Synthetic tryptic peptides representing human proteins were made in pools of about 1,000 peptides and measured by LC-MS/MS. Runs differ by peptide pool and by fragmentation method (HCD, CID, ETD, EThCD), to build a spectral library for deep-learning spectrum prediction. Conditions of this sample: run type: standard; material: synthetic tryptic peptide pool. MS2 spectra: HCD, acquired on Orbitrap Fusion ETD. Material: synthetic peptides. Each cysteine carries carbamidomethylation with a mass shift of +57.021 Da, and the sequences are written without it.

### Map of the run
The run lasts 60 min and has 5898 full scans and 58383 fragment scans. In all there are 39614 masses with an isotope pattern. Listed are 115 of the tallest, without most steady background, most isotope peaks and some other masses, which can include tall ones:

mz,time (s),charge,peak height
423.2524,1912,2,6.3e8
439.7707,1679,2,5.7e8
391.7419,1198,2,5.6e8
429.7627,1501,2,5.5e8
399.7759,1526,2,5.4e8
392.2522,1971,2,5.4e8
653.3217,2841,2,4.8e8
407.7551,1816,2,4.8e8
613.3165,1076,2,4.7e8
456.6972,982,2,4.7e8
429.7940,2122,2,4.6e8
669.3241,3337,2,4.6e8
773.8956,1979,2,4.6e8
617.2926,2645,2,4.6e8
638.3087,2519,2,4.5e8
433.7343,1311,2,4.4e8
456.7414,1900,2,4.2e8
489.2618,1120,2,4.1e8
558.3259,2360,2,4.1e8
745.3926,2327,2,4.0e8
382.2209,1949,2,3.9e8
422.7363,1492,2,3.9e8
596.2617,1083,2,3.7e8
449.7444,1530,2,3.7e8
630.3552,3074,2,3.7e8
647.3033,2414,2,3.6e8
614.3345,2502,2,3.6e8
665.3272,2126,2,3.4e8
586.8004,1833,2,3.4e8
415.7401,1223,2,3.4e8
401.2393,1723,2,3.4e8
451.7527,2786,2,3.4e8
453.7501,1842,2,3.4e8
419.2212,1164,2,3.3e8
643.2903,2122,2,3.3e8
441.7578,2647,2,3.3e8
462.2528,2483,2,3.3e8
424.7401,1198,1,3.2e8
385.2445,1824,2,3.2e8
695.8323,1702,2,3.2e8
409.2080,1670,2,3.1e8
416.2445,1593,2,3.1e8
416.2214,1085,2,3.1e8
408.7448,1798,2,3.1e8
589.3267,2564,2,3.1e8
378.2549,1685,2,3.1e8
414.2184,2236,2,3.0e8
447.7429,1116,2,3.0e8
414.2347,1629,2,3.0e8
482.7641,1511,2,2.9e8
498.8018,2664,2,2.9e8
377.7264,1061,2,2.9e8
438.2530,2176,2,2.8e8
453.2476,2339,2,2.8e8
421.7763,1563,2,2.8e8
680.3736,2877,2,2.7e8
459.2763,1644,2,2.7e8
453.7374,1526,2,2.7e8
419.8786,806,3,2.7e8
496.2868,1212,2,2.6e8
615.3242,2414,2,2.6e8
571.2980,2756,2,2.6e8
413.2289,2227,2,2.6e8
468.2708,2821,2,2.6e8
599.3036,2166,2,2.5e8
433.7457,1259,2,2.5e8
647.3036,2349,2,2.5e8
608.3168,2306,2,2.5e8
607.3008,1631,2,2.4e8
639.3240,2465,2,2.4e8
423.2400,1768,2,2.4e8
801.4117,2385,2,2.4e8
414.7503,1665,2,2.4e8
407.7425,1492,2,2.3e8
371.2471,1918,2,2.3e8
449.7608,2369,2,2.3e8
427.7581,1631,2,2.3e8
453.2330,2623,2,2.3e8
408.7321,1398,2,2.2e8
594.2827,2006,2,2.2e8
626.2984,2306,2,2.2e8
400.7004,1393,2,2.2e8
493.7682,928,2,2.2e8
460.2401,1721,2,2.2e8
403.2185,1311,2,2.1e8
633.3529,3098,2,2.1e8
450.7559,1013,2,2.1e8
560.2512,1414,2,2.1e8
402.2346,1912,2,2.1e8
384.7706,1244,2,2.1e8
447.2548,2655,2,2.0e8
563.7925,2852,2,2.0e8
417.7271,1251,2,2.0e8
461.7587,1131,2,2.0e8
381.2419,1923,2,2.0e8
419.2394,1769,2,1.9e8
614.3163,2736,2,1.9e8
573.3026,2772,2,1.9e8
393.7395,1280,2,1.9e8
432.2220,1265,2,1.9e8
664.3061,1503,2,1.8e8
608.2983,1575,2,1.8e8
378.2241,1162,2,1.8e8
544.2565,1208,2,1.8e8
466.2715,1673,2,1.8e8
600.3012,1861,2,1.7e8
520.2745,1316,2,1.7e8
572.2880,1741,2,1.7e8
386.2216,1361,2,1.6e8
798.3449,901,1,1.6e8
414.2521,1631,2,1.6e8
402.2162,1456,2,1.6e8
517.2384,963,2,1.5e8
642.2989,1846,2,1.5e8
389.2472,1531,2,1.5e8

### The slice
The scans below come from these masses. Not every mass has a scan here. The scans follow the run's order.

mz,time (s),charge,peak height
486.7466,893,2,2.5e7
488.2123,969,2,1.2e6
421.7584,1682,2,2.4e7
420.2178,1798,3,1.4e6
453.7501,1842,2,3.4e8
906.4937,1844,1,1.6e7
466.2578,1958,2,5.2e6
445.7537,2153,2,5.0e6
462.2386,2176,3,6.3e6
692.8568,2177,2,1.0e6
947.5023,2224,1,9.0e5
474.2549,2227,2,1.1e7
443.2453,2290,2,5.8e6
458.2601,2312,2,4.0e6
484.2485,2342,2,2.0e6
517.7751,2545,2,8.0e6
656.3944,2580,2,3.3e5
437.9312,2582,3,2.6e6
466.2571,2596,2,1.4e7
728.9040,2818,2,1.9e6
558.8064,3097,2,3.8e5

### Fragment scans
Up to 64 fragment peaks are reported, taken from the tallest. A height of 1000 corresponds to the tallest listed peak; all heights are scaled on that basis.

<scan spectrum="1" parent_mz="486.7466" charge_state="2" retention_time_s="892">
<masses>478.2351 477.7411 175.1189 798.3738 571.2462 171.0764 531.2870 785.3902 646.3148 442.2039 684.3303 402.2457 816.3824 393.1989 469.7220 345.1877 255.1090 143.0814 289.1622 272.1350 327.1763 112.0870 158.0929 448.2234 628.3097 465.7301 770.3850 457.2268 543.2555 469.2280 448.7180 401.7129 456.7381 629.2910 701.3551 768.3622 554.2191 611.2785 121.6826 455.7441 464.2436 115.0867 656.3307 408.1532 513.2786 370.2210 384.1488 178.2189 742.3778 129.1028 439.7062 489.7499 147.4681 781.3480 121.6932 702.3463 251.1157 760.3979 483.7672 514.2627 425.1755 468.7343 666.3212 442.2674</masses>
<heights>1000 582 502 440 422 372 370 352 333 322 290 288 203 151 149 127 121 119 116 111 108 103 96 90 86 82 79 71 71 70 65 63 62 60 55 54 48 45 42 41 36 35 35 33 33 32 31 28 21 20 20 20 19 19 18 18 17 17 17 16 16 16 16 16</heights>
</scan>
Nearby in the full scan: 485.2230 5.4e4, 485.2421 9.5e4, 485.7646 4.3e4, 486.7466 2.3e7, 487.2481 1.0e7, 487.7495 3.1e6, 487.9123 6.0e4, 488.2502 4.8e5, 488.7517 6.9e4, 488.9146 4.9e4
Interpretation: [+42.0106]-QRDELNR, probability 90%
What each peak is:
  175.1189 y(1) +R
  289.1622 y(2) +N
  402.2457 y(3) +L
  531.2870 y(4) +E
  646.3148 y(5) +D
  401.7129 y(6)^2+ +R
  171.0764 b(1) +[+42.0106]-Q
  327.1763 b(2) +R
  442.2039 b(3) +D
  571.2462 b(4) +E
  684.3303 b(5) +L
  798.3738 b(6) +N
  158.0929 y(1)-NH3
  272.1350 y(2)-NH3
  513.2786 y(4)-H2O
  514.2627 y(4)-NH3
  628.3097 y(5)-H2O
  629.2910 y(5)-NH3
  785.3902 y(6)-NH3
  393.1989 y(6)-NH3^2+
  425.1755 b(3)-NH3
  554.2191 b(4)-NH3
  666.3212 b(5)-H2O
  781.3480 b(6)-NH3
  143.0814 a(1)
  543.2555 a(4)
  656.3307 a(5)
  477.7411 precursor-H2O^2+
  478.2351 precursor-NH3^2+
  112.0870 imm. R-NH3

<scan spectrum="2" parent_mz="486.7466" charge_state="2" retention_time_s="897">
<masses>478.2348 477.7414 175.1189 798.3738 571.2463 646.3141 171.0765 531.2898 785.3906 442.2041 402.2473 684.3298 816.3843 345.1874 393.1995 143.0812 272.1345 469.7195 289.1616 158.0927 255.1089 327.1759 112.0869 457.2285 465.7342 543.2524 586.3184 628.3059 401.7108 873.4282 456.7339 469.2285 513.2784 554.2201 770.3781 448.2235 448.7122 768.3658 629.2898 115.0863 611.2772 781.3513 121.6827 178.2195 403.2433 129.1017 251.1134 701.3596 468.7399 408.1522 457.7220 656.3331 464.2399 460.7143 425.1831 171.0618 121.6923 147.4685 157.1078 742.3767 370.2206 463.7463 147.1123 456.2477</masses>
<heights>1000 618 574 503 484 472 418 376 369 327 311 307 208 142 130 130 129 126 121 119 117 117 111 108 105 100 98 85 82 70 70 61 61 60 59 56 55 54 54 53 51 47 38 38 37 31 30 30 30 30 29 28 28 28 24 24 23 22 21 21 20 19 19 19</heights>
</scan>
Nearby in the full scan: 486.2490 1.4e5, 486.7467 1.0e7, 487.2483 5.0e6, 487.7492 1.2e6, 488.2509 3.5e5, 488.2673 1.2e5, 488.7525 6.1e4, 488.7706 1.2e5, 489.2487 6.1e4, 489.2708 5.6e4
Same precursor as scan 1 and at about the same time. Recurring here: that scan's b(5), b(6), y(1), y(2), y(3), y(4), y(5) and y(6)^2+.
Interpretation: [+42.0106]-QRDELNR, probability 90%
What each peak is:
  175.1189 y(1) +R
  289.1616 y(2) +N
  402.2473 y(3) +L
  531.2898 y(4) +E
  646.3141 y(5) +D
  401.7108 y(6)^2+ +R
  171.0765 b(1) +[+42.0106]-Q
  327.1759 b(2) +R
  442.2041 b(3) +D
  571.2463 b(4) +E
  684.3298 b(5) +L
  798.3738 b(6) +N
  157.1078 y(1)-H2O
  158.0927 y(1)-NH3
  272.1345 y(2)-NH3
  513.2784 y(4)-H2O
  628.3059 y(5)-H2O
  629.2898 y(5)-NH3
  785.3906 y(6)-NH3
  393.1995 y(6)-NH3^2+
  554.2201 b(4)-NH3
  781.3513 b(6)-NH3
  143.0812 a(1)
  543.2524 a(4)
  656.3331 a(5)
  770.3781 a(6)
  477.7414 precursor-H2O^2+
  478.2348 precursor-NH3^2+
  112.0869 imm. R-NH3

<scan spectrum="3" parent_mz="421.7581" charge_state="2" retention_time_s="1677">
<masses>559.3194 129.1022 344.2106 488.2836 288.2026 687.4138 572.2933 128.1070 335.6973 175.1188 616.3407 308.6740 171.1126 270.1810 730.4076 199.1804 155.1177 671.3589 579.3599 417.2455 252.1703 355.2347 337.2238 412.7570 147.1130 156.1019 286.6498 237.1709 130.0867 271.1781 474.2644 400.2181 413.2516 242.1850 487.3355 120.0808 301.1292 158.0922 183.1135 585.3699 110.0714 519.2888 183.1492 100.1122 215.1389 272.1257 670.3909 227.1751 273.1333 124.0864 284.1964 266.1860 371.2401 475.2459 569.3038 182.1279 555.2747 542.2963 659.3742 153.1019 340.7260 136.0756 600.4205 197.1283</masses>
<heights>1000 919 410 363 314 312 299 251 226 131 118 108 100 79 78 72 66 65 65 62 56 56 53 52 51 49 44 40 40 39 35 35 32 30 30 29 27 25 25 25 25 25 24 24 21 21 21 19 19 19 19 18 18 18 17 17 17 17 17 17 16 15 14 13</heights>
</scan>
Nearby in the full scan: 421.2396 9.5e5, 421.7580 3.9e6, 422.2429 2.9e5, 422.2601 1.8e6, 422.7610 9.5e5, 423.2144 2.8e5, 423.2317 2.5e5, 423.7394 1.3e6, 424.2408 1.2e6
Interpretation: [+42.0106]-IKAAEIR, probability 90%
What each peak is:
  175.1188 y(1) +R
  288.2026 y(2) +I
  417.2455 y(3) +E
  488.2836 y(4) +A
  559.3194 y(5) +A
  687.4138 y(6) +K
  344.2106 y(6)^2+
  156.1019 b(1) +[+42.0106]-I
  284.1964 b(2) +K
  355.2347 b(3) +A
  158.0922 y(1)-NH3
  271.1781 y(2)-NH3
  400.2181 y(3)-NH3
  542.2963 y(5)-NH3
  670.3909 y(6)-NH3
  335.6973 y(6)-NH3^2+
  266.1860 b(2)-H2O
  337.2238 b(3)-H2O
  128.1070 a(1)
  412.7570 precursor-H2O^2+
  272.1257 internal-AAE

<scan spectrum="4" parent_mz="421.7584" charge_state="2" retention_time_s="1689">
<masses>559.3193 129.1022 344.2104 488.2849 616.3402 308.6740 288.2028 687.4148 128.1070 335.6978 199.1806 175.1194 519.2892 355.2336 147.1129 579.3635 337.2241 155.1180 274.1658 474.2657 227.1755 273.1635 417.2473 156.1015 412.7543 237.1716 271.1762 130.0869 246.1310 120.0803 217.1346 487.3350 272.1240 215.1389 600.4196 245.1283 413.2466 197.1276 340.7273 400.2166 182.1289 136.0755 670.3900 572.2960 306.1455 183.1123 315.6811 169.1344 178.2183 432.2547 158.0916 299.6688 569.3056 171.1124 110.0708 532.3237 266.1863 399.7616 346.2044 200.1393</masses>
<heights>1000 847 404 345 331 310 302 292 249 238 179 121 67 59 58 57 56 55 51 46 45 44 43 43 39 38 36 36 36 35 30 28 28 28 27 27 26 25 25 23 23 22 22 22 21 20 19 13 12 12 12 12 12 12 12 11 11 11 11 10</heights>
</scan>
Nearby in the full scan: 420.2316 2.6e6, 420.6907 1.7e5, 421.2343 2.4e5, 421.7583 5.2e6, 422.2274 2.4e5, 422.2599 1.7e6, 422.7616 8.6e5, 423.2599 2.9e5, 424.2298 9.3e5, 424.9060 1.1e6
The same precursor as scan 3 and at about the same time. The peaks in common include that scan's b(3), y(1), y(2), y(3), y(4), y(5), y(6) and y(6)^2+.
Interpretation: [+42.0106]-IKAAEIR, probability 90%
What each peak is:
  175.1194 y(1) +R
  288.2028 y(2) +I
  417.2473 y(3) +E
  488.2849 y(4) +A
  559.3193 y(5) +A
  687.4148 y(6) +K
  344.2104 y(6)^2+
  156.1015 b(1) +[+42.0106]-I
  355.2336 b(3) +KA
  158.0916 y(1)-NH3
  271.1762 y(2)-NH3
  400.2166 y(3)-NH3
  670.3900 y(6)-NH3
  335.6978 y(6)-NH3^2+
  266.1863 b(2)-H2O
  337.2241 b(3)-H2O
  128.1070 a(1)
  412.7543 precursor-H2O^2+
  413.2466 precursor-NH3^2+
  200.1393 internal-KA
  272.1240 internal-AAE

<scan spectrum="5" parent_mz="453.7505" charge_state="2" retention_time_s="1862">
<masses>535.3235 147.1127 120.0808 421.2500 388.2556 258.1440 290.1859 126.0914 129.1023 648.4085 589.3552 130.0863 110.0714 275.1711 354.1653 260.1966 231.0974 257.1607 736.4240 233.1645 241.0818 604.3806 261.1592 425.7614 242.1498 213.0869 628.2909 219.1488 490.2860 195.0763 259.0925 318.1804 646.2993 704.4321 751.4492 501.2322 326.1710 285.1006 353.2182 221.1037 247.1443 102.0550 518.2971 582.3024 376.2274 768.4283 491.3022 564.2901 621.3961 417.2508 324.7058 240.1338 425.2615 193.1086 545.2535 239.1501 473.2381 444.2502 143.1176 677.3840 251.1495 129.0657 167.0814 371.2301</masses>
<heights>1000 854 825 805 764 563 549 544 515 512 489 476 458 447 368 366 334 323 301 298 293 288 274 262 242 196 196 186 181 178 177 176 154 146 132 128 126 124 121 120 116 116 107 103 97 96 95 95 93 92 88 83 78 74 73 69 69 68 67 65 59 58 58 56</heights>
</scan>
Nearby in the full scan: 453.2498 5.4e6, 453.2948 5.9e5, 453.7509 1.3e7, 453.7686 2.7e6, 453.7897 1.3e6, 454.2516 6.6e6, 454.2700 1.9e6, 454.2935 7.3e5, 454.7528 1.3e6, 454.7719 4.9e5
Interpretation: HM[+15.9949]LFTIK picked at isotope +1, probability 90%; or EELFIQK, probability 5%
The fragments do not clearly separate these candidates.
What each peak is under the best match:
  147.1127 y(1) +K
  260.1966 y(2) +I
  621.3961 y(5) +LFT
  768.4283 y(6) +M[+15.9949]
  285.1006 b(2) +HM[+15.9949]
  545.2535 b(4) +LF
  646.2993 b(5) +T
  129.1023 y(1)-H2O
  130.0863 y(1)-NH3
  704.4321 y(6)-CH4SO
  221.1037 b(2)-CH4SO
  582.3024 b(5)-CH4SO
  628.2909 b(5)-H2O
  421.2500 precursor-CH4SO^2+
  110.0714 imm. H
  120.0808 imm. F

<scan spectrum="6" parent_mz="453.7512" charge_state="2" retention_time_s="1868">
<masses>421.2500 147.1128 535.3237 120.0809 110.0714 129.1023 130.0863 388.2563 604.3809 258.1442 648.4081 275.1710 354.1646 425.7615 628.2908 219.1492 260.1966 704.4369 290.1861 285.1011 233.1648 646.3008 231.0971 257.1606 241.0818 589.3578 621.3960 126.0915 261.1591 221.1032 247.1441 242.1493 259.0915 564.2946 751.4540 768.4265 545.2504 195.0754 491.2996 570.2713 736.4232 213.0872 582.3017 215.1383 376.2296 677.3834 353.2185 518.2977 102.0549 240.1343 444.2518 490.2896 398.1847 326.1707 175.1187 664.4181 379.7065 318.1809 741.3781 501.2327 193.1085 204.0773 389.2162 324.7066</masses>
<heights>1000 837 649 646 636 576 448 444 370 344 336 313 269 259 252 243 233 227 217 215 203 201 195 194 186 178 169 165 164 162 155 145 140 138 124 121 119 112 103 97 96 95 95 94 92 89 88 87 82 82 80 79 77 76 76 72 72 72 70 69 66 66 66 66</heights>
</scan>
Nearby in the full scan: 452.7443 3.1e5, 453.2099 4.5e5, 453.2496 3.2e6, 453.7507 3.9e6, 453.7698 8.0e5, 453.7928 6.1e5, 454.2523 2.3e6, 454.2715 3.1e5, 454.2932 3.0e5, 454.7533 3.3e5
Interpretation: HM[+15.9949]LFTIK picked at isotope +1, probability 95%
What each peak is:
  147.1128 y(1) +K
  260.1966 y(2) +I
  621.3960 y(5) +LFT
  768.4265 y(6) +M[+15.9949]
  285.1011 b(2) +HM[+15.9949]
  398.1847 b(3) +L
  545.2504 b(4) +F
  646.3008 b(5) +T
  129.1023 y(1)-H2O
  130.0863 y(1)-NH3
  704.4369 y(6)-CH4SO
  221.1032 b(2)-CH4SO
  582.3017 b(5)-CH4SO
  628.2908 b(5)-H2O
  741.3781 b(6)-H2O
  421.2500 precursor-CH4SO^2+
  110.0714 imm. H
  120.0809 imm. F

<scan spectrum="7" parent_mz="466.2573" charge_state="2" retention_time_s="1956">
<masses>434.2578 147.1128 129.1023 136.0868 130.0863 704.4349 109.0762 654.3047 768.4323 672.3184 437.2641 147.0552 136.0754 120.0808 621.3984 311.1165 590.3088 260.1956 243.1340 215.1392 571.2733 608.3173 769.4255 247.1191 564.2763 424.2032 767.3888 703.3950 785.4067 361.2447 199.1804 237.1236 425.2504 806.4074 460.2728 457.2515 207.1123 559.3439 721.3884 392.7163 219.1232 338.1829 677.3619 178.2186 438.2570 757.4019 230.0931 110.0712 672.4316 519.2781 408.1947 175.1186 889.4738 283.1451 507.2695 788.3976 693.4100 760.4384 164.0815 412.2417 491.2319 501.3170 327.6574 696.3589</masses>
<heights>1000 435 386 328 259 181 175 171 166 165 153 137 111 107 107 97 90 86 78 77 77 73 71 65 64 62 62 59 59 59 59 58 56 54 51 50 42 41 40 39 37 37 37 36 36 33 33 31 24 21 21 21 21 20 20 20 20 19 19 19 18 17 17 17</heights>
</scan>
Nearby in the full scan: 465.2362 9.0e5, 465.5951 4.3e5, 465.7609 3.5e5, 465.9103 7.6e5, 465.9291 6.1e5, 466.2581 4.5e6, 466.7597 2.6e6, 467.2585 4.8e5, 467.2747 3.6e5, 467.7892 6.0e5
Interpretation: [+26.0157]-HM[+15.9949]LFTIK, probability 85%; or none of these, probability 15%
What each peak is:
  147.1128 y(1) +K
  260.1956 y(2) +I
  361.2447 y(3) +T
  621.3984 y(5) +LF
  768.4323 y(6) +M[+15.9949]
  164.0815 b(1) +[+26.0157]-H
  311.1165 b(2) +M[+15.9949]
  424.2032 b(3) +L
  571.2733 b(4) +F
  672.3184 b(5) +T
  785.4067 b(6) +I
  129.1023 y(1)-H2O
  130.0863 y(1)-NH3
  704.4349 y(6)-CH4SO
  247.1191 b(2)-CH4SO
  507.2695 b(4)-CH4SO
  608.3173 b(5)-CH4SO
  654.3047 b(5)-H2O
  327.6574 b(5)-H2O^2+
  767.3888 b(6)-H2O
  136.0868 a(1)
  757.4019 a(6)
  434.2578 precursor-CH4SO^2+
  457.2515 precursor-H2O^2+
  408.1947 internal-M[+15.9949]LF
  110.0712 imm. H
  120.0808 imm. F

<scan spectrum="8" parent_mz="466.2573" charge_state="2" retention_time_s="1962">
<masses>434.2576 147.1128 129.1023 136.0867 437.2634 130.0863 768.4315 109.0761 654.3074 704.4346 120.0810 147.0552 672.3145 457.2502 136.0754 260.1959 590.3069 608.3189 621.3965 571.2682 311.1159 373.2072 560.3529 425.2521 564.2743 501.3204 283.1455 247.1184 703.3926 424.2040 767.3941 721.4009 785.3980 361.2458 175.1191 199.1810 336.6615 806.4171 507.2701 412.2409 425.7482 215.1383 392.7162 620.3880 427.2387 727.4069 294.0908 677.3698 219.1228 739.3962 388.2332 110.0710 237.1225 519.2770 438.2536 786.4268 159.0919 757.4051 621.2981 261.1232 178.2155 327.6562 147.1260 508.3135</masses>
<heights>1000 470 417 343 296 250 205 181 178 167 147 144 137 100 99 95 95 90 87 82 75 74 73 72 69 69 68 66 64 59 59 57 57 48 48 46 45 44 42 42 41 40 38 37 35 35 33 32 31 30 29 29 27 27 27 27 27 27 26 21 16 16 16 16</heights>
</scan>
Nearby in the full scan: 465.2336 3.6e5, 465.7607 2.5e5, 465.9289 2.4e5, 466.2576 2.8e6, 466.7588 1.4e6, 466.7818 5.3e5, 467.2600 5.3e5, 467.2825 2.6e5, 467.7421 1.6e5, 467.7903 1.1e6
Same precursor as scan 7 and at about the same time. Shared peaks include scan 7's b(4), b(5), b(6), y(1), y(2), y(3), y(5) and y(6).
Interpretation: [+26.0157]-HM[+15.9949]LFTIK, probability 80%; or none of these, probability 20%
What each peak is:
  147.1128 y(1) +K
  260.1959 y(2) +I
  361.2458 y(3) +T
  508.3135 y(4) +F
  621.3965 y(5) +L
  768.4315 y(6) +M[+15.9949]
  311.1159 b(2) +[+26.0157]-HM[+15.9949]
  424.2040 b(3) +L
  571.2682 b(4) +F
  672.3145 b(5) +T
  336.6615 b(5)^2+
  785.3980 b(6) +I
  129.1023 y(1)-H2O
  130.0863 y(1)-NH3
  704.4346 y(6)-CH4SO
  247.1184 b(2)-CH4SO
  507.2701 b(4)-CH4SO
  608.3189 b(5)-CH4SO
  654.3074 b(5)-H2O
  327.6562 b(5)-H2O^2+
  721.4009 b(6)-CH4SO
  767.3941 b(6)-H2O
  136.0867 a(1)
  757.4051 a(6)
  434.2576 precursor-CH4SO^2+
  457.2502 precursor-H2O^2+
  110.0710 imm. H
  120.0810 imm. F

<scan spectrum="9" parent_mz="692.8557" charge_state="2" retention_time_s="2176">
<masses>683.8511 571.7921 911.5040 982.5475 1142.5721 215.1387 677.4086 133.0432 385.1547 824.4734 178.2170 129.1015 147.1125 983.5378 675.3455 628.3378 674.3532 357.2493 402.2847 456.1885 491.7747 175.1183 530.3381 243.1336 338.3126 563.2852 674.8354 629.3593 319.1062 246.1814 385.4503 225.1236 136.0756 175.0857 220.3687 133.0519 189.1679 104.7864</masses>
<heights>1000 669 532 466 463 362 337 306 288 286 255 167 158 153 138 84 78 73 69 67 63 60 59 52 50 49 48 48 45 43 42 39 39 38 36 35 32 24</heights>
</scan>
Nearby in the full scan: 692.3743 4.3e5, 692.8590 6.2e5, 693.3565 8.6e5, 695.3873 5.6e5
Interpretation: ELCASFFQRVK, probability 99%
What each peak is:
  147.1125 y(1) +K
  246.1814 y(2) +V
  402.2847 y(3) +R
  530.3381 y(4) +Q
  677.4086 y(5) +F
  824.4734 y(6) +F
  911.5040 y(7) +S
  982.5475 y(8) +A
  491.7747 y(8)^2+
  1142.5721 y(9) +C
  571.7921 y(9)^2+
  628.3378 y(10)^2+ +L
  243.1336 b(2) +EL
  129.1015 y(1)-H2O
  563.2852 y(9)-NH3^2+
  225.1236 b(2)-H2O
  385.1547 b(3)-H2O
  456.1885 b(4)-H2O
  215.1387 a(2)
  683.8511 precursor-H2O^2+
  319.1062 internal-CAS
  133.0432 imm. C(cam)

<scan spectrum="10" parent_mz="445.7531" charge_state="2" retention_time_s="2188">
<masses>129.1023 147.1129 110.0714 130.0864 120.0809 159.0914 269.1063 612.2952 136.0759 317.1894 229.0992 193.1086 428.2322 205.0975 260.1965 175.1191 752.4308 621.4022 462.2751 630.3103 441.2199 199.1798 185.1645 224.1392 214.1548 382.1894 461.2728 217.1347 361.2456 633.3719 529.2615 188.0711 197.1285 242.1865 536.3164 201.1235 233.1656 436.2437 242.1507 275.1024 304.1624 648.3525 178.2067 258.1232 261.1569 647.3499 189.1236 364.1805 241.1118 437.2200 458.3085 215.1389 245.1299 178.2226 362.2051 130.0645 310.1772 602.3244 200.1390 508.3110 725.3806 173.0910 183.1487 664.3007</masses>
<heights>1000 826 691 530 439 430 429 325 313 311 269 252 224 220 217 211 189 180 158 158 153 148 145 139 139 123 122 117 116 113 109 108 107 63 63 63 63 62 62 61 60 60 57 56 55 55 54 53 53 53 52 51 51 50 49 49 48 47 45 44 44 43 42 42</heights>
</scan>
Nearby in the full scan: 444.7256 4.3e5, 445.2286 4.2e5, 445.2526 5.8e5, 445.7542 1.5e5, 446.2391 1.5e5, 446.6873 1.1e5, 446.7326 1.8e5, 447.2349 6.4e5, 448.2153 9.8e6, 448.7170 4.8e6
Interpretation: HMLFTIK picked at isotope +1, probability 99%
What each peak is:
  147.1129 y(1) +K
  260.1965 y(2) +I
  361.2456 y(3) +T
  508.3110 y(4) +F
  621.4022 y(5) +L
  752.4308 y(6) +M
  269.1063 b(2) +HM
  382.1894 b(3) +L
  529.2615 b(4) +F
  630.3103 b(5) +T
  129.1023 y(1)-H2O
  130.0864 y(1)-NH3
  242.1865 y(2)-H2O
  364.1805 b(3)-H2O
  612.2952 b(5)-H2O
  725.3806 b(6)-H2O
  241.1118 a(2)
  436.2437 precursor-H2O^2+
  197.1285 internal-TI-H2O
  215.1389 internal-TI
  217.1347 internal-ML-CO
  245.1299 internal-ML
  362.2051 internal-LFT
  110.0714 imm. H
  120.0809 imm. F

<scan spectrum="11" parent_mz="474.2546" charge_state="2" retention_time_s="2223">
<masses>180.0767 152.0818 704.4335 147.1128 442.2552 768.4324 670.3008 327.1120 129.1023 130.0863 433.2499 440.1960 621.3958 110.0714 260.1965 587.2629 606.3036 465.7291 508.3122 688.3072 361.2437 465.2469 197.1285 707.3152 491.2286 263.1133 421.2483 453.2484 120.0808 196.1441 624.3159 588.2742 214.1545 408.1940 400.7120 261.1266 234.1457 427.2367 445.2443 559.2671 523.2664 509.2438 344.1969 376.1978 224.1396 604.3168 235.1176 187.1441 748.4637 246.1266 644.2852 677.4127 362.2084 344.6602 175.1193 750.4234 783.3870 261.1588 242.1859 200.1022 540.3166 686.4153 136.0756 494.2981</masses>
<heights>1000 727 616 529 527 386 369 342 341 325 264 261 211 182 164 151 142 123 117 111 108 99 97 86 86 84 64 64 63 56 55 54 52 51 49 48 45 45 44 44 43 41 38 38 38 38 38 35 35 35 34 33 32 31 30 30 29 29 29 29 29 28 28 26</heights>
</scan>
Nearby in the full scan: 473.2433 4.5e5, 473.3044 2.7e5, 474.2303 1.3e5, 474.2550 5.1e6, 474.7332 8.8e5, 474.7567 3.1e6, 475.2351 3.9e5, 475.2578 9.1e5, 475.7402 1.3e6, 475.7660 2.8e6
Compared with scan 7, this peptide measures about 15.99 Da heavier. The peaks in common include scan 7's y(1), y(2), y(3), y(5) and y(6). Shifted by that mass: that scan's b(1) to 180.0767, b(2) to 327.1120, b(3) to 440.1960, b(4) to 587.2629, b(5) to 688.3072.
Interpretation: [+42.0106]-HM[+15.9949]LFTIK, probability 90%
What each peak is:
  147.1128 y(1) +K
  260.1965 y(2) +I
  361.2437 y(3) +T
  508.3122 y(4) +F
  621.3958 y(5) +L
  768.4324 y(6) +M[+15.9949]
  180.0767 b(1) +[+42.0106]-H
  327.1120 b(2) +M[+15.9949]
  440.1960 b(3) +L
  587.2629 b(4) +F
  688.3072 b(5) +T
  344.6602 b(5)^2+
  129.1023 y(1)-H2O
  130.0863 y(1)-NH3
  242.1859 y(2)-H2O
  704.4335 y(6)-CH4SO
  750.4234 y(6)-H2O
  263.1133 b(2)-CH4SO
  376.1978 b(3)-CH4SO
  523.2664 b(4)-CH4SO
  624.3159 b(5)-CH4SO
  670.3008 b(5)-H2O
  783.3870 b(6)-H2O
  152.0818 a(1)
  559.2671 a(4)
  442.2552 precursor-CH4SO^2+
  465.2469 precursor-H2O^2+
  261.1266 internal-M[+15.9949]L
  261.1588 internal-LF
  344.1969 internal-LFT-H2O
  362.2084 internal-LFT
  408.1940 internal-M[+15.9949]LF
  509.2438 internal-M[+15.9949]LFT
  110.0714 imm. H
  120.0808 imm. F

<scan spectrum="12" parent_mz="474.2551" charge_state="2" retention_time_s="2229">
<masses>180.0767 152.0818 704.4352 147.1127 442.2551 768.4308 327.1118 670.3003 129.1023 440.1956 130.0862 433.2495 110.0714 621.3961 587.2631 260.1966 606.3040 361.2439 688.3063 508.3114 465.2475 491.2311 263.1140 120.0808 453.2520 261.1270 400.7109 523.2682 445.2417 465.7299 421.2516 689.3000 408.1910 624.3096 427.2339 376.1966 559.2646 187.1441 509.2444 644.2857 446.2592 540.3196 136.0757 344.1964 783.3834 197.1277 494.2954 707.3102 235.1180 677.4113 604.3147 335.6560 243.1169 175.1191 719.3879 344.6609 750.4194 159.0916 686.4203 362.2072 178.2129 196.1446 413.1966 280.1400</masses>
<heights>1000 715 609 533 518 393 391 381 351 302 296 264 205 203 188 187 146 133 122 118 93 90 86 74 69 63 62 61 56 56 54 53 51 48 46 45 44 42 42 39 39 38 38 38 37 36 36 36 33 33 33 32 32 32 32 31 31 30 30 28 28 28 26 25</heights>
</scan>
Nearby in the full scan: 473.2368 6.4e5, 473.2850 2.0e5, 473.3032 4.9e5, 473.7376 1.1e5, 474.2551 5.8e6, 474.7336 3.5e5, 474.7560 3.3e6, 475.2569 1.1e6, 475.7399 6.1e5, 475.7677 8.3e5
The same precursor as scan 11 and at about the same time. The peaks in common include that scan's b(5), b(5)^2+, y(1), y(2), y(3), y(4), y(5) and y(6).
Interpretation: [+42.0106]-HM[+15.9949]LFTIK, probability 90%
What each peak is:
  147.1127 y(1) +K
  260.1966 y(2) +I
  361.2439 y(3) +T
  508.3114 y(4) +F
  621.3961 y(5) +L
  768.4308 y(6) +M[+15.9949]
  180.0767 b(1) +[+42.0106]-H
  327.1118 b(2) +M[+15.9949]
  440.1956 b(3) +L
  587.2631 b(4) +F
  688.3063 b(5) +T
  344.6609 b(5)^2+
  129.1023 y(1)-H2O
  130.0862 y(1)-NH3
  704.4352 y(6)-CH4SO
  750.4194 y(6)-H2O
  263.1140 b(2)-CH4SO
  376.1966 b(3)-CH4SO
  523.2682 b(4)-CH4SO
  624.3096 b(5)-CH4SO
  670.3003 b(5)-H2O
  335.6560 b(5)-H2O^2+
  783.3834 b(6)-H2O
  152.0818 a(1)
  559.2646 a(4)
  442.2551 precursor-CH4SO^2+
  465.2475 precursor-H2O^2+
  261.1270 internal-M[+15.9949]L
  344.1964 internal-LFT-H2O
  362.2072 internal-LFT
  509.2444 internal-M[+15.9949]LFT
  110.0714 imm. H
  120.0808 imm. F

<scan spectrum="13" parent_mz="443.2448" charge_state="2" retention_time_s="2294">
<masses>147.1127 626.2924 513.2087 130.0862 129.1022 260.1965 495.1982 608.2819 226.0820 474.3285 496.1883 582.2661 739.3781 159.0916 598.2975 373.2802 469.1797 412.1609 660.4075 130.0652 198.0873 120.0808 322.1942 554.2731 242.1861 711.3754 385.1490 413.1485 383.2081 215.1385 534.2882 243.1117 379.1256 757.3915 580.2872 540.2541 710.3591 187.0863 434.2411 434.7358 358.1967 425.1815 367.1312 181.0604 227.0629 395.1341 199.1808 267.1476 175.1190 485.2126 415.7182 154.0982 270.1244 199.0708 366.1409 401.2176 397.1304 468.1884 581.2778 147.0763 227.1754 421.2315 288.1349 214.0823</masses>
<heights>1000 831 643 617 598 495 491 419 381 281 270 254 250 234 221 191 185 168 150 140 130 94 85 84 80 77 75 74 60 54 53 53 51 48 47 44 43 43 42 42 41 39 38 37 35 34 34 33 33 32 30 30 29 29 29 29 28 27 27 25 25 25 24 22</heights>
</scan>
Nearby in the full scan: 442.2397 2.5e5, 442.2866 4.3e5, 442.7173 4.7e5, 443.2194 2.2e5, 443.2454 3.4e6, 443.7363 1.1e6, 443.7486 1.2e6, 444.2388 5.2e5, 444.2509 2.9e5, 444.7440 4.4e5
Interpretation: QD[-18.0106]WTLLK, probability 85%; or none of these, probability 15%
What each peak is:
  147.1127 y(1) +K
  260.1965 y(2) +L
  373.2802 y(3) +L
  474.3285 y(4) +T
  660.4075 y(5) +W
  226.0820 b(2) +QD[-18.0106]
  412.1609 b(3) +W
  513.2087 b(4) +T
  626.2924 b(5) +L
  739.3781 b(6) +L
  129.1022 y(1)-H2O
  130.0862 y(1)-NH3
  242.1861 y(2)-H2O
  322.1942 y(5)-NH3^2+
  395.1341 b(3)-NH3
  495.1982 b(4)-H2O
  608.2819 b(5)-H2O
  198.0873 a(2)
  485.2126 a(4)
  598.2975 a(5)
  434.2411 precursor-H2O^2+
  434.7358 precursor-NH3^2+
  199.1808 internal-LL-CO
  215.1385 internal-TL
  227.1754 internal-LL
  270.1244 internal-WT-H2O
  288.1349 internal-WT
  383.2081 internal-WTL-H2O
  385.1490 internal-D[-18.0106]WT
  401.2176 internal-WTL
  159.0916 imm. W

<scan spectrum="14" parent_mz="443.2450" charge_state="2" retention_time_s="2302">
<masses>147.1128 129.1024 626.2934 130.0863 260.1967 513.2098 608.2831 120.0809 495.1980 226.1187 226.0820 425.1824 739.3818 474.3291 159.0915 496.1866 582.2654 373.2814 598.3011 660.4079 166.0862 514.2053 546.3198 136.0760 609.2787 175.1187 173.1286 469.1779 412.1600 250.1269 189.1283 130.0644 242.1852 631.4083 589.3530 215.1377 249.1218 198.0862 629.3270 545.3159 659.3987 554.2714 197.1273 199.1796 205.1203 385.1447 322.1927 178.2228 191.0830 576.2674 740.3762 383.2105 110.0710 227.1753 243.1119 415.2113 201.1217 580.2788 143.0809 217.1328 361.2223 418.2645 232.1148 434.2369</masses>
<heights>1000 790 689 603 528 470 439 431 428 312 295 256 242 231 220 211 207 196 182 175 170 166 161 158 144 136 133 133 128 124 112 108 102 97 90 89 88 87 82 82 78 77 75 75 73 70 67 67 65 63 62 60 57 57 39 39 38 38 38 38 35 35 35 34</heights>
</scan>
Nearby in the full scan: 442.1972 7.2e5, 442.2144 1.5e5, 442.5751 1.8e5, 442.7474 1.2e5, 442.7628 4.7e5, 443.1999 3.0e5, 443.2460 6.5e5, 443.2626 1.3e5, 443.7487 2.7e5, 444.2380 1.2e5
Same precursor as scan 13 and at about the same time. Recurring here: scan 13's b(4), b(5), b(6), y(1), y(2), y(3), y(4) and y(5).
Interpretation: QD[-18.0106]WTLLK, probability 85%; or none of these, probability 15%
What each peak is:
  147.1128 y(1) +K
  260.1967 y(2) +L
  373.2814 y(3) +L
  474.3291 y(4) +T
  660.4079 y(5) +W
  226.0820 b(2) +QD[-18.0106]
  412.1600 b(3) +W
  513.2098 b(4) +T
  626.2934 b(5) +L
  739.3818 b(6) +L
  129.1024 y(1)-H2O
  130.0863 y(1)-NH3
  242.1852 y(2)-H2O
  322.1927 y(5)-NH3^2+
  495.1980 b(4)-H2O
  496.1866 b(4)-NH3
  608.2831 b(5)-H2O
  198.0862 a(2)
  598.3011 a(5)
  434.2369 precursor-H2O^2+
  197.1273 internal-TL-H2O
  199.1796 internal-LL-CO
  215.1377 internal-TL
  227.1753 internal-LL
  159.0915 imm. W

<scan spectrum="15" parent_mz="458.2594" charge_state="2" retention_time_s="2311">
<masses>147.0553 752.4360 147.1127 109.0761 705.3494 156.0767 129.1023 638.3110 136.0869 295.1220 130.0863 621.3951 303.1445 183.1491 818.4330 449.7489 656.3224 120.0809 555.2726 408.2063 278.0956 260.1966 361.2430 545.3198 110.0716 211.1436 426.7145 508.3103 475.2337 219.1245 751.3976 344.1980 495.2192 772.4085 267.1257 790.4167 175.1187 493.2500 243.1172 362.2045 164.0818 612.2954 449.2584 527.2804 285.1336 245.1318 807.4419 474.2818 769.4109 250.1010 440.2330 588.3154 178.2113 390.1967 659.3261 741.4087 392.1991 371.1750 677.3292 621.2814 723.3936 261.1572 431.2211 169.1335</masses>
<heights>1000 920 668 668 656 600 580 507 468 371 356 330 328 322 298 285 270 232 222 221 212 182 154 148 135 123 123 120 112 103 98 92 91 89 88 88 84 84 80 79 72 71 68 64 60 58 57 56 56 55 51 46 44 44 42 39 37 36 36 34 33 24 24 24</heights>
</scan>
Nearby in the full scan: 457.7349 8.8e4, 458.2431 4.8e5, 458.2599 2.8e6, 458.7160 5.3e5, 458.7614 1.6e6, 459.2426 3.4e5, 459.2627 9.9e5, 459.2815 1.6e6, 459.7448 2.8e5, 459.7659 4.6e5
Against scan 7, the neutral mass is about 16.00 Da lighter. Shared peaks include scan 7's b(1), y(1), y(2), y(3) and y(5). Shifted by that mass: scan 7's b(2) to 295.1220, b(3) to 408.2063, b(4) to 555.2726, b(5) to 656.3224, b(6) to 769.4109.
Interpretation: [+26.0157]-HMLFTIK, probability 70%; or none of these, probability 30%
What each peak is:
  147.1127 y(1) +K
  260.1966 y(2) +I
  361.2430 y(3) +T
  508.3103 y(4) +F
  621.3951 y(5) +L
  752.4360 y(6) +M
  164.0818 b(1) +[+26.0157]-H
  295.1220 b(2) +M
  408.2063 b(3) +L
  555.2726 b(4) +F
  656.3224 b(5) +T
  769.4109 b(6) +I
  129.1023 y(1)-H2O
  130.0863 y(1)-NH3
  390.1967 b(3)-H2O
  638.3110 b(5)-H2O
  751.3976 b(6)-H2O
  136.0869 a(1)
  267.1257 a(2)
  527.2804 a(4)
  741.4087 a(6)
  449.2584 precursor-H2O^2+
  449.7489 precursor-NH3^2+
  245.1318 internal-ML
  261.1572 internal-LF
  344.1980 internal-LFT-H2O
  362.2045 internal-LFT
  392.1991 internal-MLF
  493.2500 internal-MLFT
  110.0716 imm. H
  120.0809 imm. F

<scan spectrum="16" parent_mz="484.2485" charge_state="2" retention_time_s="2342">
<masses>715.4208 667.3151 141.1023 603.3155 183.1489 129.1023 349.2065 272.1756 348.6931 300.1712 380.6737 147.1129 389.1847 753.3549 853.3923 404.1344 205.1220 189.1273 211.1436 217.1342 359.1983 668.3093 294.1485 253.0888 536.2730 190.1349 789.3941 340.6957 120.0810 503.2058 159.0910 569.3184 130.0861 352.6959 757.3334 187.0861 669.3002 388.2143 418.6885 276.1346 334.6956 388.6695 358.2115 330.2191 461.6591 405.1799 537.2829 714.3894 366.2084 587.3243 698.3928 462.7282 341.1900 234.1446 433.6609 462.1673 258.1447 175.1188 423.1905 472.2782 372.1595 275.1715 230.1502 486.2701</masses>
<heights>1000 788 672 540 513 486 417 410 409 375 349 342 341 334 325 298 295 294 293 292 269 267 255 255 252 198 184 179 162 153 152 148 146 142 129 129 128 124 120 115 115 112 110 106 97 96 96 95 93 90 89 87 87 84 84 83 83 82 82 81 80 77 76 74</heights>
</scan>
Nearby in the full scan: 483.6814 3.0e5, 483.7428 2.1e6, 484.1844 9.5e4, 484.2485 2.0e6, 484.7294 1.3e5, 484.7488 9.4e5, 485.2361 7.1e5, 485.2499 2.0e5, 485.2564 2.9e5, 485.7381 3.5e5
Interpretation: IWMLEM[+15.9949]K picked at isotope +1, probability 90%
What each peak is:
  147.1129 y(1) +K
  294.1485 y(2) +M[+15.9949]
  423.1905 y(3) +E
  536.2730 y(4) +L
  667.3151 y(5) +M
  853.3923 y(6) +W
  300.1712 b(2) +IW
  129.1023 y(1)-H2O
  130.0861 y(1)-NH3
  230.1502 y(2)-CH4SO
  405.1799 y(3)-H2O
  472.2782 y(4)-CH4SO
  603.3155 y(5)-CH4SO
  789.3941 y(6)-CH4SO
  418.6885 y(6)-NH3^2+
  272.1756 a(2)
  159.0910 imm. W

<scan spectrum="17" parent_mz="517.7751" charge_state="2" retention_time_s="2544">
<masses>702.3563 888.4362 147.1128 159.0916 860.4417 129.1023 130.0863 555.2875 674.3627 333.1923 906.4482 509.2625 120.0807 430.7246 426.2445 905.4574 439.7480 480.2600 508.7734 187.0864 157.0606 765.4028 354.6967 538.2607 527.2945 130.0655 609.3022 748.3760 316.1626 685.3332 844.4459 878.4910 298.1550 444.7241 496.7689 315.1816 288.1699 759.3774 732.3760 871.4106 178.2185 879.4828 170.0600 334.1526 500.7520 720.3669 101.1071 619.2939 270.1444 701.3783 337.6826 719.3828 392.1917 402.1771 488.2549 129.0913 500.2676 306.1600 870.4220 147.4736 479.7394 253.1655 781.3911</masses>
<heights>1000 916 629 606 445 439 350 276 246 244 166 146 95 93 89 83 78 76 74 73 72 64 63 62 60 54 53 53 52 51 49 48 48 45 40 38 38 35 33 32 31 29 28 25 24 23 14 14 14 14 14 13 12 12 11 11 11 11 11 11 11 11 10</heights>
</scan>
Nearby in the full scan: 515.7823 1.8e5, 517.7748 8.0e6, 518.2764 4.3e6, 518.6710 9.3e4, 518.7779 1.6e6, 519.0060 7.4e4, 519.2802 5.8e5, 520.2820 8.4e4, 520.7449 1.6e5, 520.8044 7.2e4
Interpretation: [+42.0106]-NLREFWK, probability 90%
What each peak is:
  147.1128 y(1) +K
  333.1923 y(2) +W
  480.2600 y(3) +F
  609.3022 y(4) +E
  765.4028 y(5) +R
  878.4910 y(6) +L
  439.7480 y(6)^2+
  157.0606 b(1) +[+42.0106]-N
  270.1444 b(2) +L
  426.2445 b(3) +R
  555.2875 b(4) +E
  702.3563 b(5) +F
  888.4362 b(6) +W
  444.7241 b(6)^2+
  129.1023 y(1)-H2O
  130.0863 y(1)-NH3
  315.1816 y(2)-H2O
  316.1626 y(2)-NH3
  748.3760 y(5)-NH3
  538.2607 b(4)-NH3
  685.3332 b(5)-NH3
  870.4220 b(6)-H2O
  871.4106 b(6)-NH3
  527.2945 a(4)
  674.3627 a(5)
  860.4417 a(6)
  508.7734 precursor-H2O^2+
  509.2625 precursor-NH3^2+
  306.1600 internal-FW-CO
  334.1526 internal-FW
  619.2939 internal-REFW
  101.1071 imm. K
  120.0807 imm. F
  159.0916 imm. W

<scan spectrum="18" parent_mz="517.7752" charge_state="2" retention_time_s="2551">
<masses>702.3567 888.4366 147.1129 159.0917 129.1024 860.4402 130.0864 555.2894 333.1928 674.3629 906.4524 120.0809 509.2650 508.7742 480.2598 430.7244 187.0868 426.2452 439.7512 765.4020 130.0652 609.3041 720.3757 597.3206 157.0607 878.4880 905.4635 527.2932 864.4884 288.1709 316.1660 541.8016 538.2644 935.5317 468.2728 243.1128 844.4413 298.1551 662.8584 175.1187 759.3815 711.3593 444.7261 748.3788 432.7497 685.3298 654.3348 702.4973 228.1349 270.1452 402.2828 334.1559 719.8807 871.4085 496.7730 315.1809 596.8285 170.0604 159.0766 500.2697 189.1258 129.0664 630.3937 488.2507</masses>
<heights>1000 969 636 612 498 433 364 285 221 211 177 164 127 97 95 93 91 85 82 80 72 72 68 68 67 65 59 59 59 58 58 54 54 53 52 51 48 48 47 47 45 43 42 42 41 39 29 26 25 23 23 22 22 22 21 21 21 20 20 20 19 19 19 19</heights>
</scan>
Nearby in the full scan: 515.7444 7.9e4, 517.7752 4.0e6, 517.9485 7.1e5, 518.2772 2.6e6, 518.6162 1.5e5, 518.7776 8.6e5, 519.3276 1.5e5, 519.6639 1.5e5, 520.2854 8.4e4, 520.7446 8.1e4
The same precursor as scan 17 and at about the same time. Recurring here: scan 17's b(6)^2+, y(1), y(2), y(3), y(4), y(5), y(6) and y(6)^2+.
Interpretation: [+42.0106]-NLREFWK, probability 90%
What each peak is:
  147.1129 y(1) +K
  333.1928 y(2) +W
  480.2598 y(3) +F
  609.3041 y(4) +E
  765.4020 y(5) +R
  878.4880 y(6) +L
  439.7512 y(6)^2+
  157.0607 b(1) +[+42.0106]-N
  270.1452 b(2) +L
  426.2452 b(3) +R
  555.2894 b(4) +E
  702.3567 b(5) +F
  888.4366 b(6) +W
  444.7261 b(6)^2+
  129.1024 y(1)-H2O
  130.0864 y(1)-NH3
  315.1809 y(2)-H2O
  316.1660 y(2)-NH3
  748.3788 y(5)-NH3
  538.2644 b(4)-NH3
  685.3298 b(5)-NH3
  871.4085 b(6)-NH3
  129.0664 a(1)
  527.2932 a(4)
  674.3629 a(5)
  860.4402 a(6)
  508.7742 precursor-H2O^2+
  509.2650 precursor-NH3^2+
  334.1559 internal-FW
  120.0809 imm. F
  159.0917 imm. W

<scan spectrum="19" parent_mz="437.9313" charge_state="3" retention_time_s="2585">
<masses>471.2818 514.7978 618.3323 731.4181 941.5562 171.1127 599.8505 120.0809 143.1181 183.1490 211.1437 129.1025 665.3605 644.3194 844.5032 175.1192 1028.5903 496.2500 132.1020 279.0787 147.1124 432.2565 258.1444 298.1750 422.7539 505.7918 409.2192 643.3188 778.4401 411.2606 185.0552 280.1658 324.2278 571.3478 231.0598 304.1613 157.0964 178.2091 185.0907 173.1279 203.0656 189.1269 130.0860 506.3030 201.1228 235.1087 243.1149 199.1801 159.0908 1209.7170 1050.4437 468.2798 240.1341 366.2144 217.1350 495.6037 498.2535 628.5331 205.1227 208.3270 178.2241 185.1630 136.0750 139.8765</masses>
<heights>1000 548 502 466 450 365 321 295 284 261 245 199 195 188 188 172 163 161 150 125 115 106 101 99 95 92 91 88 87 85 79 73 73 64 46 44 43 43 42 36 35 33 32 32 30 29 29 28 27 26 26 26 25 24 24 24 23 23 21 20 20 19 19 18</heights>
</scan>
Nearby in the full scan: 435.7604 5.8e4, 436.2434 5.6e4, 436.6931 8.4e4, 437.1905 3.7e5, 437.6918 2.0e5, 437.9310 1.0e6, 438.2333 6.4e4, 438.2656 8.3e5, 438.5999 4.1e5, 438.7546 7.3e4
Interpretation: LGLSPLLWKER, probability 99%
What each peak is:
  175.1192 y(1) +R
  304.1613 y(2) +E
  432.2565 y(3) +K
  618.3323 y(4) +W
  731.4181 y(5) +L
  366.2144 y(5)^2+
  844.5032 y(6) +L
  422.7539 y(6)^2+
  941.5562 y(7) +P
  471.2818 y(7)^2+
  1028.5903 y(8) +S
  514.7978 y(8)^2+
  599.8505 y(10)^2+ +GL
  171.1127 b(2) +LG
  468.2798 b(5) +LSP
  505.7918 y(8)-H2O^2+
  143.1181 a(2)
  157.0964 internal-SP-CO
  173.1279 internal-LS-CO
  183.1490 internal-PL-CO
  185.0907 internal-SP
  201.1228 internal-LS
  211.1437 internal-PL
  240.1341 internal-KE-H2O
  258.1444 internal-KE
  280.1658 internal-LSP-H2O
  298.1750 internal-LSP
  324.2278 internal-PLL
  411.2606 internal-LSPL
  159.0908 imm. W

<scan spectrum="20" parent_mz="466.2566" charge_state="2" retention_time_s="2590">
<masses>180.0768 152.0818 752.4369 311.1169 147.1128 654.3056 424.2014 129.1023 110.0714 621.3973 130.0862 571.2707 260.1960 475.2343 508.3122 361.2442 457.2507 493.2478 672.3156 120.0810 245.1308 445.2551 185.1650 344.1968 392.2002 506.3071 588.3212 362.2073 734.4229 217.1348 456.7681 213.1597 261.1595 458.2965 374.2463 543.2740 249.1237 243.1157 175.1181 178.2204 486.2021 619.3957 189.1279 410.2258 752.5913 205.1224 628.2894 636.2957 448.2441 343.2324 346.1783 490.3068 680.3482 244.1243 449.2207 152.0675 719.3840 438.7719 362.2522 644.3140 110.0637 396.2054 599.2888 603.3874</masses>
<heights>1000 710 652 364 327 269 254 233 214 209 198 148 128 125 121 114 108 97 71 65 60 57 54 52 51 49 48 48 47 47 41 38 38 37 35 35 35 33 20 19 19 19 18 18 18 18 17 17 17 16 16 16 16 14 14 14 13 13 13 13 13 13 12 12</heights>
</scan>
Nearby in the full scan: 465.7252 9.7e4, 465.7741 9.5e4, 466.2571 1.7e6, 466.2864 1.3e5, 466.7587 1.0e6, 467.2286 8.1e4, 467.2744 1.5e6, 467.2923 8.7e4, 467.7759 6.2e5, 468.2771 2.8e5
Relative to scan 11, this peptide measures about 16.00 Da lighter. Recurring here: scan 11's b(1), y(1), y(2), y(3), y(4) and y(5). Shifted by that mass: scan 11's b(2) to 311.1169, b(3) to 424.2014, b(4) to 571.2707, b(5) to 672.3156, y(6) to 752.4369.
Interpretation: [+42.0106]-HMLFTIK, probability 90%
What each peak is:
  147.1128 y(1) +K
  260.1960 y(2) +I
  361.2442 y(3) +T
  508.3122 y(4) +F
  621.3973 y(5) +L
  752.4369 y(6) +M
  180.0768 b(1) +[+42.0106]-H
  311.1169 b(2) +M
  424.2014 b(3) +L
  571.2707 b(4) +F
  672.3156 b(5) +T
  129.1023 y(1)-H2O
  130.0862 y(1)-NH3
  343.2324 y(3)-H2O
  490.3068 y(4)-H2O
  603.3874 y(5)-H2O
  734.4229 y(6)-H2O
  654.3056 b(5)-H2O
  152.0818 a(1)
  396.2054 a(3)
  543.2740 a(4)
  457.2507 precursor-H2O^2+
  217.1348 internal-ML-CO
  245.1308 internal-ML
  249.1237 internal-FT
  261.1595 internal-LF
  344.1968 internal-LFT-H2O
  362.2073 internal-LFT
  392.2002 internal-MLF
  493.2478 internal-MLFT
  110.0714 imm. H
  120.0810 imm. F

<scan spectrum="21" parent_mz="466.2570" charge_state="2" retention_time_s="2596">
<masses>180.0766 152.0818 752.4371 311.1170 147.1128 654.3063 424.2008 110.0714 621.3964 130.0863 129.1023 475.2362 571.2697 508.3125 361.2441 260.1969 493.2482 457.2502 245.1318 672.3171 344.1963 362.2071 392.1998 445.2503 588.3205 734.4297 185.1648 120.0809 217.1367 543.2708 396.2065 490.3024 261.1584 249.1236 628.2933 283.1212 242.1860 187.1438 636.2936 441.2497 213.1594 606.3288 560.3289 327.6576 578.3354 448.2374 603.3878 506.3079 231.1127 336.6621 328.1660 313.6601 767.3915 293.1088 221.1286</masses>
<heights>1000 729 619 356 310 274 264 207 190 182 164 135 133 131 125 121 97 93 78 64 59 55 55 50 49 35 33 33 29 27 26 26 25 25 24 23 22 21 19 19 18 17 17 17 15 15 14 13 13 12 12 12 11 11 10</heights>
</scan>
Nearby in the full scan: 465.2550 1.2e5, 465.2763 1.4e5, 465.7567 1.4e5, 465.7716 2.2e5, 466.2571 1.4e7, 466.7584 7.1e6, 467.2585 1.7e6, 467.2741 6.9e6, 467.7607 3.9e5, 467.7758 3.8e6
The same precursor as scan 20 and at about the same time. The peaks in common include that scan's b(4), b(5), y(1), y(2), y(3), y(4), y(5) and y(6).
Interpretation: [+42.0106]-HMLFTIK, probability 90%
What each peak is:
  147.1128 y(1) +K
  260.1969 y(2) +I
  361.2441 y(3) +T
  508.3125 y(4) +F
  621.3964 y(5) +L
  752.4371 y(6) +M
  180.0766 b(1) +[+42.0106]-H
  311.1170 b(2) +M
  424.2008 b(3) +L
  571.2697 b(4) +F
  672.3171 b(5) +T
  336.6621 b(5)^2+
  129.1023 y(1)-H2O
  130.0863 y(1)-NH3
  242.1860 y(2)-H2O
  490.3024 y(4)-H2O
  603.3878 y(5)-H2O
  734.4297 y(6)-H2O
  293.1088 b(2)-H2O
  654.3063 b(5)-H2O
  327.6576 b(5)-H2O^2+
  767.3915 b(6)-H2O
  152.0818 a(1)
  283.1212 a(2)
  396.2065 a(3)
  543.2708 a(4)
  457.2502 precursor-H2O^2+
  217.1367 internal-ML-CO
  221.1286 internal-FT-CO
  231.1127 internal-FT-H2O
  245.1318 internal-ML
  249.1236 internal-FT
  261.1584 internal-LF
  344.1963 internal-LFT-H2O
  362.2071 internal-LFT
  392.1998 internal-MLF
  493.2482 internal-MLFT
  110.0714 imm. H
  120.0809 imm. F

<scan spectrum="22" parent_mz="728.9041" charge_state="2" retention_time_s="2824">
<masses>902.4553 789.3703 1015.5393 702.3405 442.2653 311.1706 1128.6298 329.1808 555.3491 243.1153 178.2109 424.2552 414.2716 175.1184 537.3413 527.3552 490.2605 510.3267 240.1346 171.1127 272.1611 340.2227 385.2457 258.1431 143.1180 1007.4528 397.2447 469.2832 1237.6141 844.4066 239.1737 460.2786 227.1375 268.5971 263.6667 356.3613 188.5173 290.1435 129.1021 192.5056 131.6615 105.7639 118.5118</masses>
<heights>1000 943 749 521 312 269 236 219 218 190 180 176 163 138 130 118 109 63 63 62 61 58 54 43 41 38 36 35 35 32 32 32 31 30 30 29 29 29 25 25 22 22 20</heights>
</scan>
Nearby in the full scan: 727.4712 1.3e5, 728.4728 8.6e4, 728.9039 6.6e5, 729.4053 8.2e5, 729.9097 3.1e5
Interpretation: GISALLLSPDVTDR, probability 99%
What each peak is:
  175.1184 y(1) +R
  290.1435 y(2) +D
  490.2605 y(4) +VT
  702.3405 y(6) +PD
  789.3703 y(7) +S
  902.4553 y(8) +L
  1015.5393 y(9) +L
  1128.6298 y(10) +L
  171.1127 b(2) +GI
  258.1431 b(3) +S
  329.1808 b(4) +A
  442.2653 b(5) +L
  555.3491 b(6) +L
  240.1346 b(3)-H2O
  311.1706 b(4)-H2O
  424.2552 b(5)-H2O
  537.3413 b(6)-H2O
  143.1180 a(2)
  414.2716 a(5)
  527.3552 a(6)
  272.1611 internal-ISA
  385.2457 internal-ISAL

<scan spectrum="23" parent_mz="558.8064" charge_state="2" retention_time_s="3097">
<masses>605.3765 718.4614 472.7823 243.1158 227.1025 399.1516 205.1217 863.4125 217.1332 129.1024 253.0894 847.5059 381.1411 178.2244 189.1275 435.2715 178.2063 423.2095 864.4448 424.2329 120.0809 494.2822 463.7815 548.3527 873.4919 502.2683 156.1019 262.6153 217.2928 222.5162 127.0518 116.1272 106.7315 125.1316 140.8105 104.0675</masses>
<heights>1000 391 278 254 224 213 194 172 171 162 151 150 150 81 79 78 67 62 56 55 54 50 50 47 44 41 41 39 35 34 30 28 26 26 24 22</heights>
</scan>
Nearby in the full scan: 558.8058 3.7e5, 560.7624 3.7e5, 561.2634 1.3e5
Interpretation: DGPEIGLRLF, probability 99%
What each peak is:
  435.2715 y(3) +RLF
  548.3527 y(4) +L
  605.3765 y(5) +G
  718.4614 y(6) +I
  847.5059 y(7) +E
  472.7823 y(8)^2+ +P
  399.1516 b(4)
  463.7815 y(8)-H2O^2+
  381.1411 b(4)-H2O
  227.1025 internal-PE
  120.0809 imm. F

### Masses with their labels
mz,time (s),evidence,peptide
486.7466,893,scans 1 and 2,[+42.0106]-QRDELNR
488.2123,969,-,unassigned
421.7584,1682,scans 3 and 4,[+42.0106]-IKAAEIR
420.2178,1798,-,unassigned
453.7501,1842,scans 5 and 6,HM[+15.9949]LFTIK picked at isotope +1
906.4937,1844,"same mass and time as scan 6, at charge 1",HM[+15.9949]LFTIK picked at isotope +1
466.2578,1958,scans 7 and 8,[+26.0157]-HM[+15.9949]LFTIK
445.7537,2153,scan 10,HMLFTIK picked at isotope +1
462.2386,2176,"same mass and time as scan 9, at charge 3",ELCASFFQRVK
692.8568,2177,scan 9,ELCASFFQRVK
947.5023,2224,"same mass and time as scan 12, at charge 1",[+42.0106]-HM[+15.9949]LFTIK
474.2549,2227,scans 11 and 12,[+42.0106]-HM[+15.9949]LFTIK
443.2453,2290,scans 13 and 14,QD[-18.0106]WTLLK
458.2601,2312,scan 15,[+26.0157]-HMLFTIK (uncertain)
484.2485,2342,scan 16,IWMLEM[+15.9949]K picked at isotope +1
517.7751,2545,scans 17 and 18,[+42.0106]-NLREFWK
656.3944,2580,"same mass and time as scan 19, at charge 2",LGLSPLLWKER
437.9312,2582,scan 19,LGLSPLLWKER
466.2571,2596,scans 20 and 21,[+42.0106]-HMLFTIK
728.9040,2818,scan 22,GISALLLSPDVTDR
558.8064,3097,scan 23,DGPEIGLRLF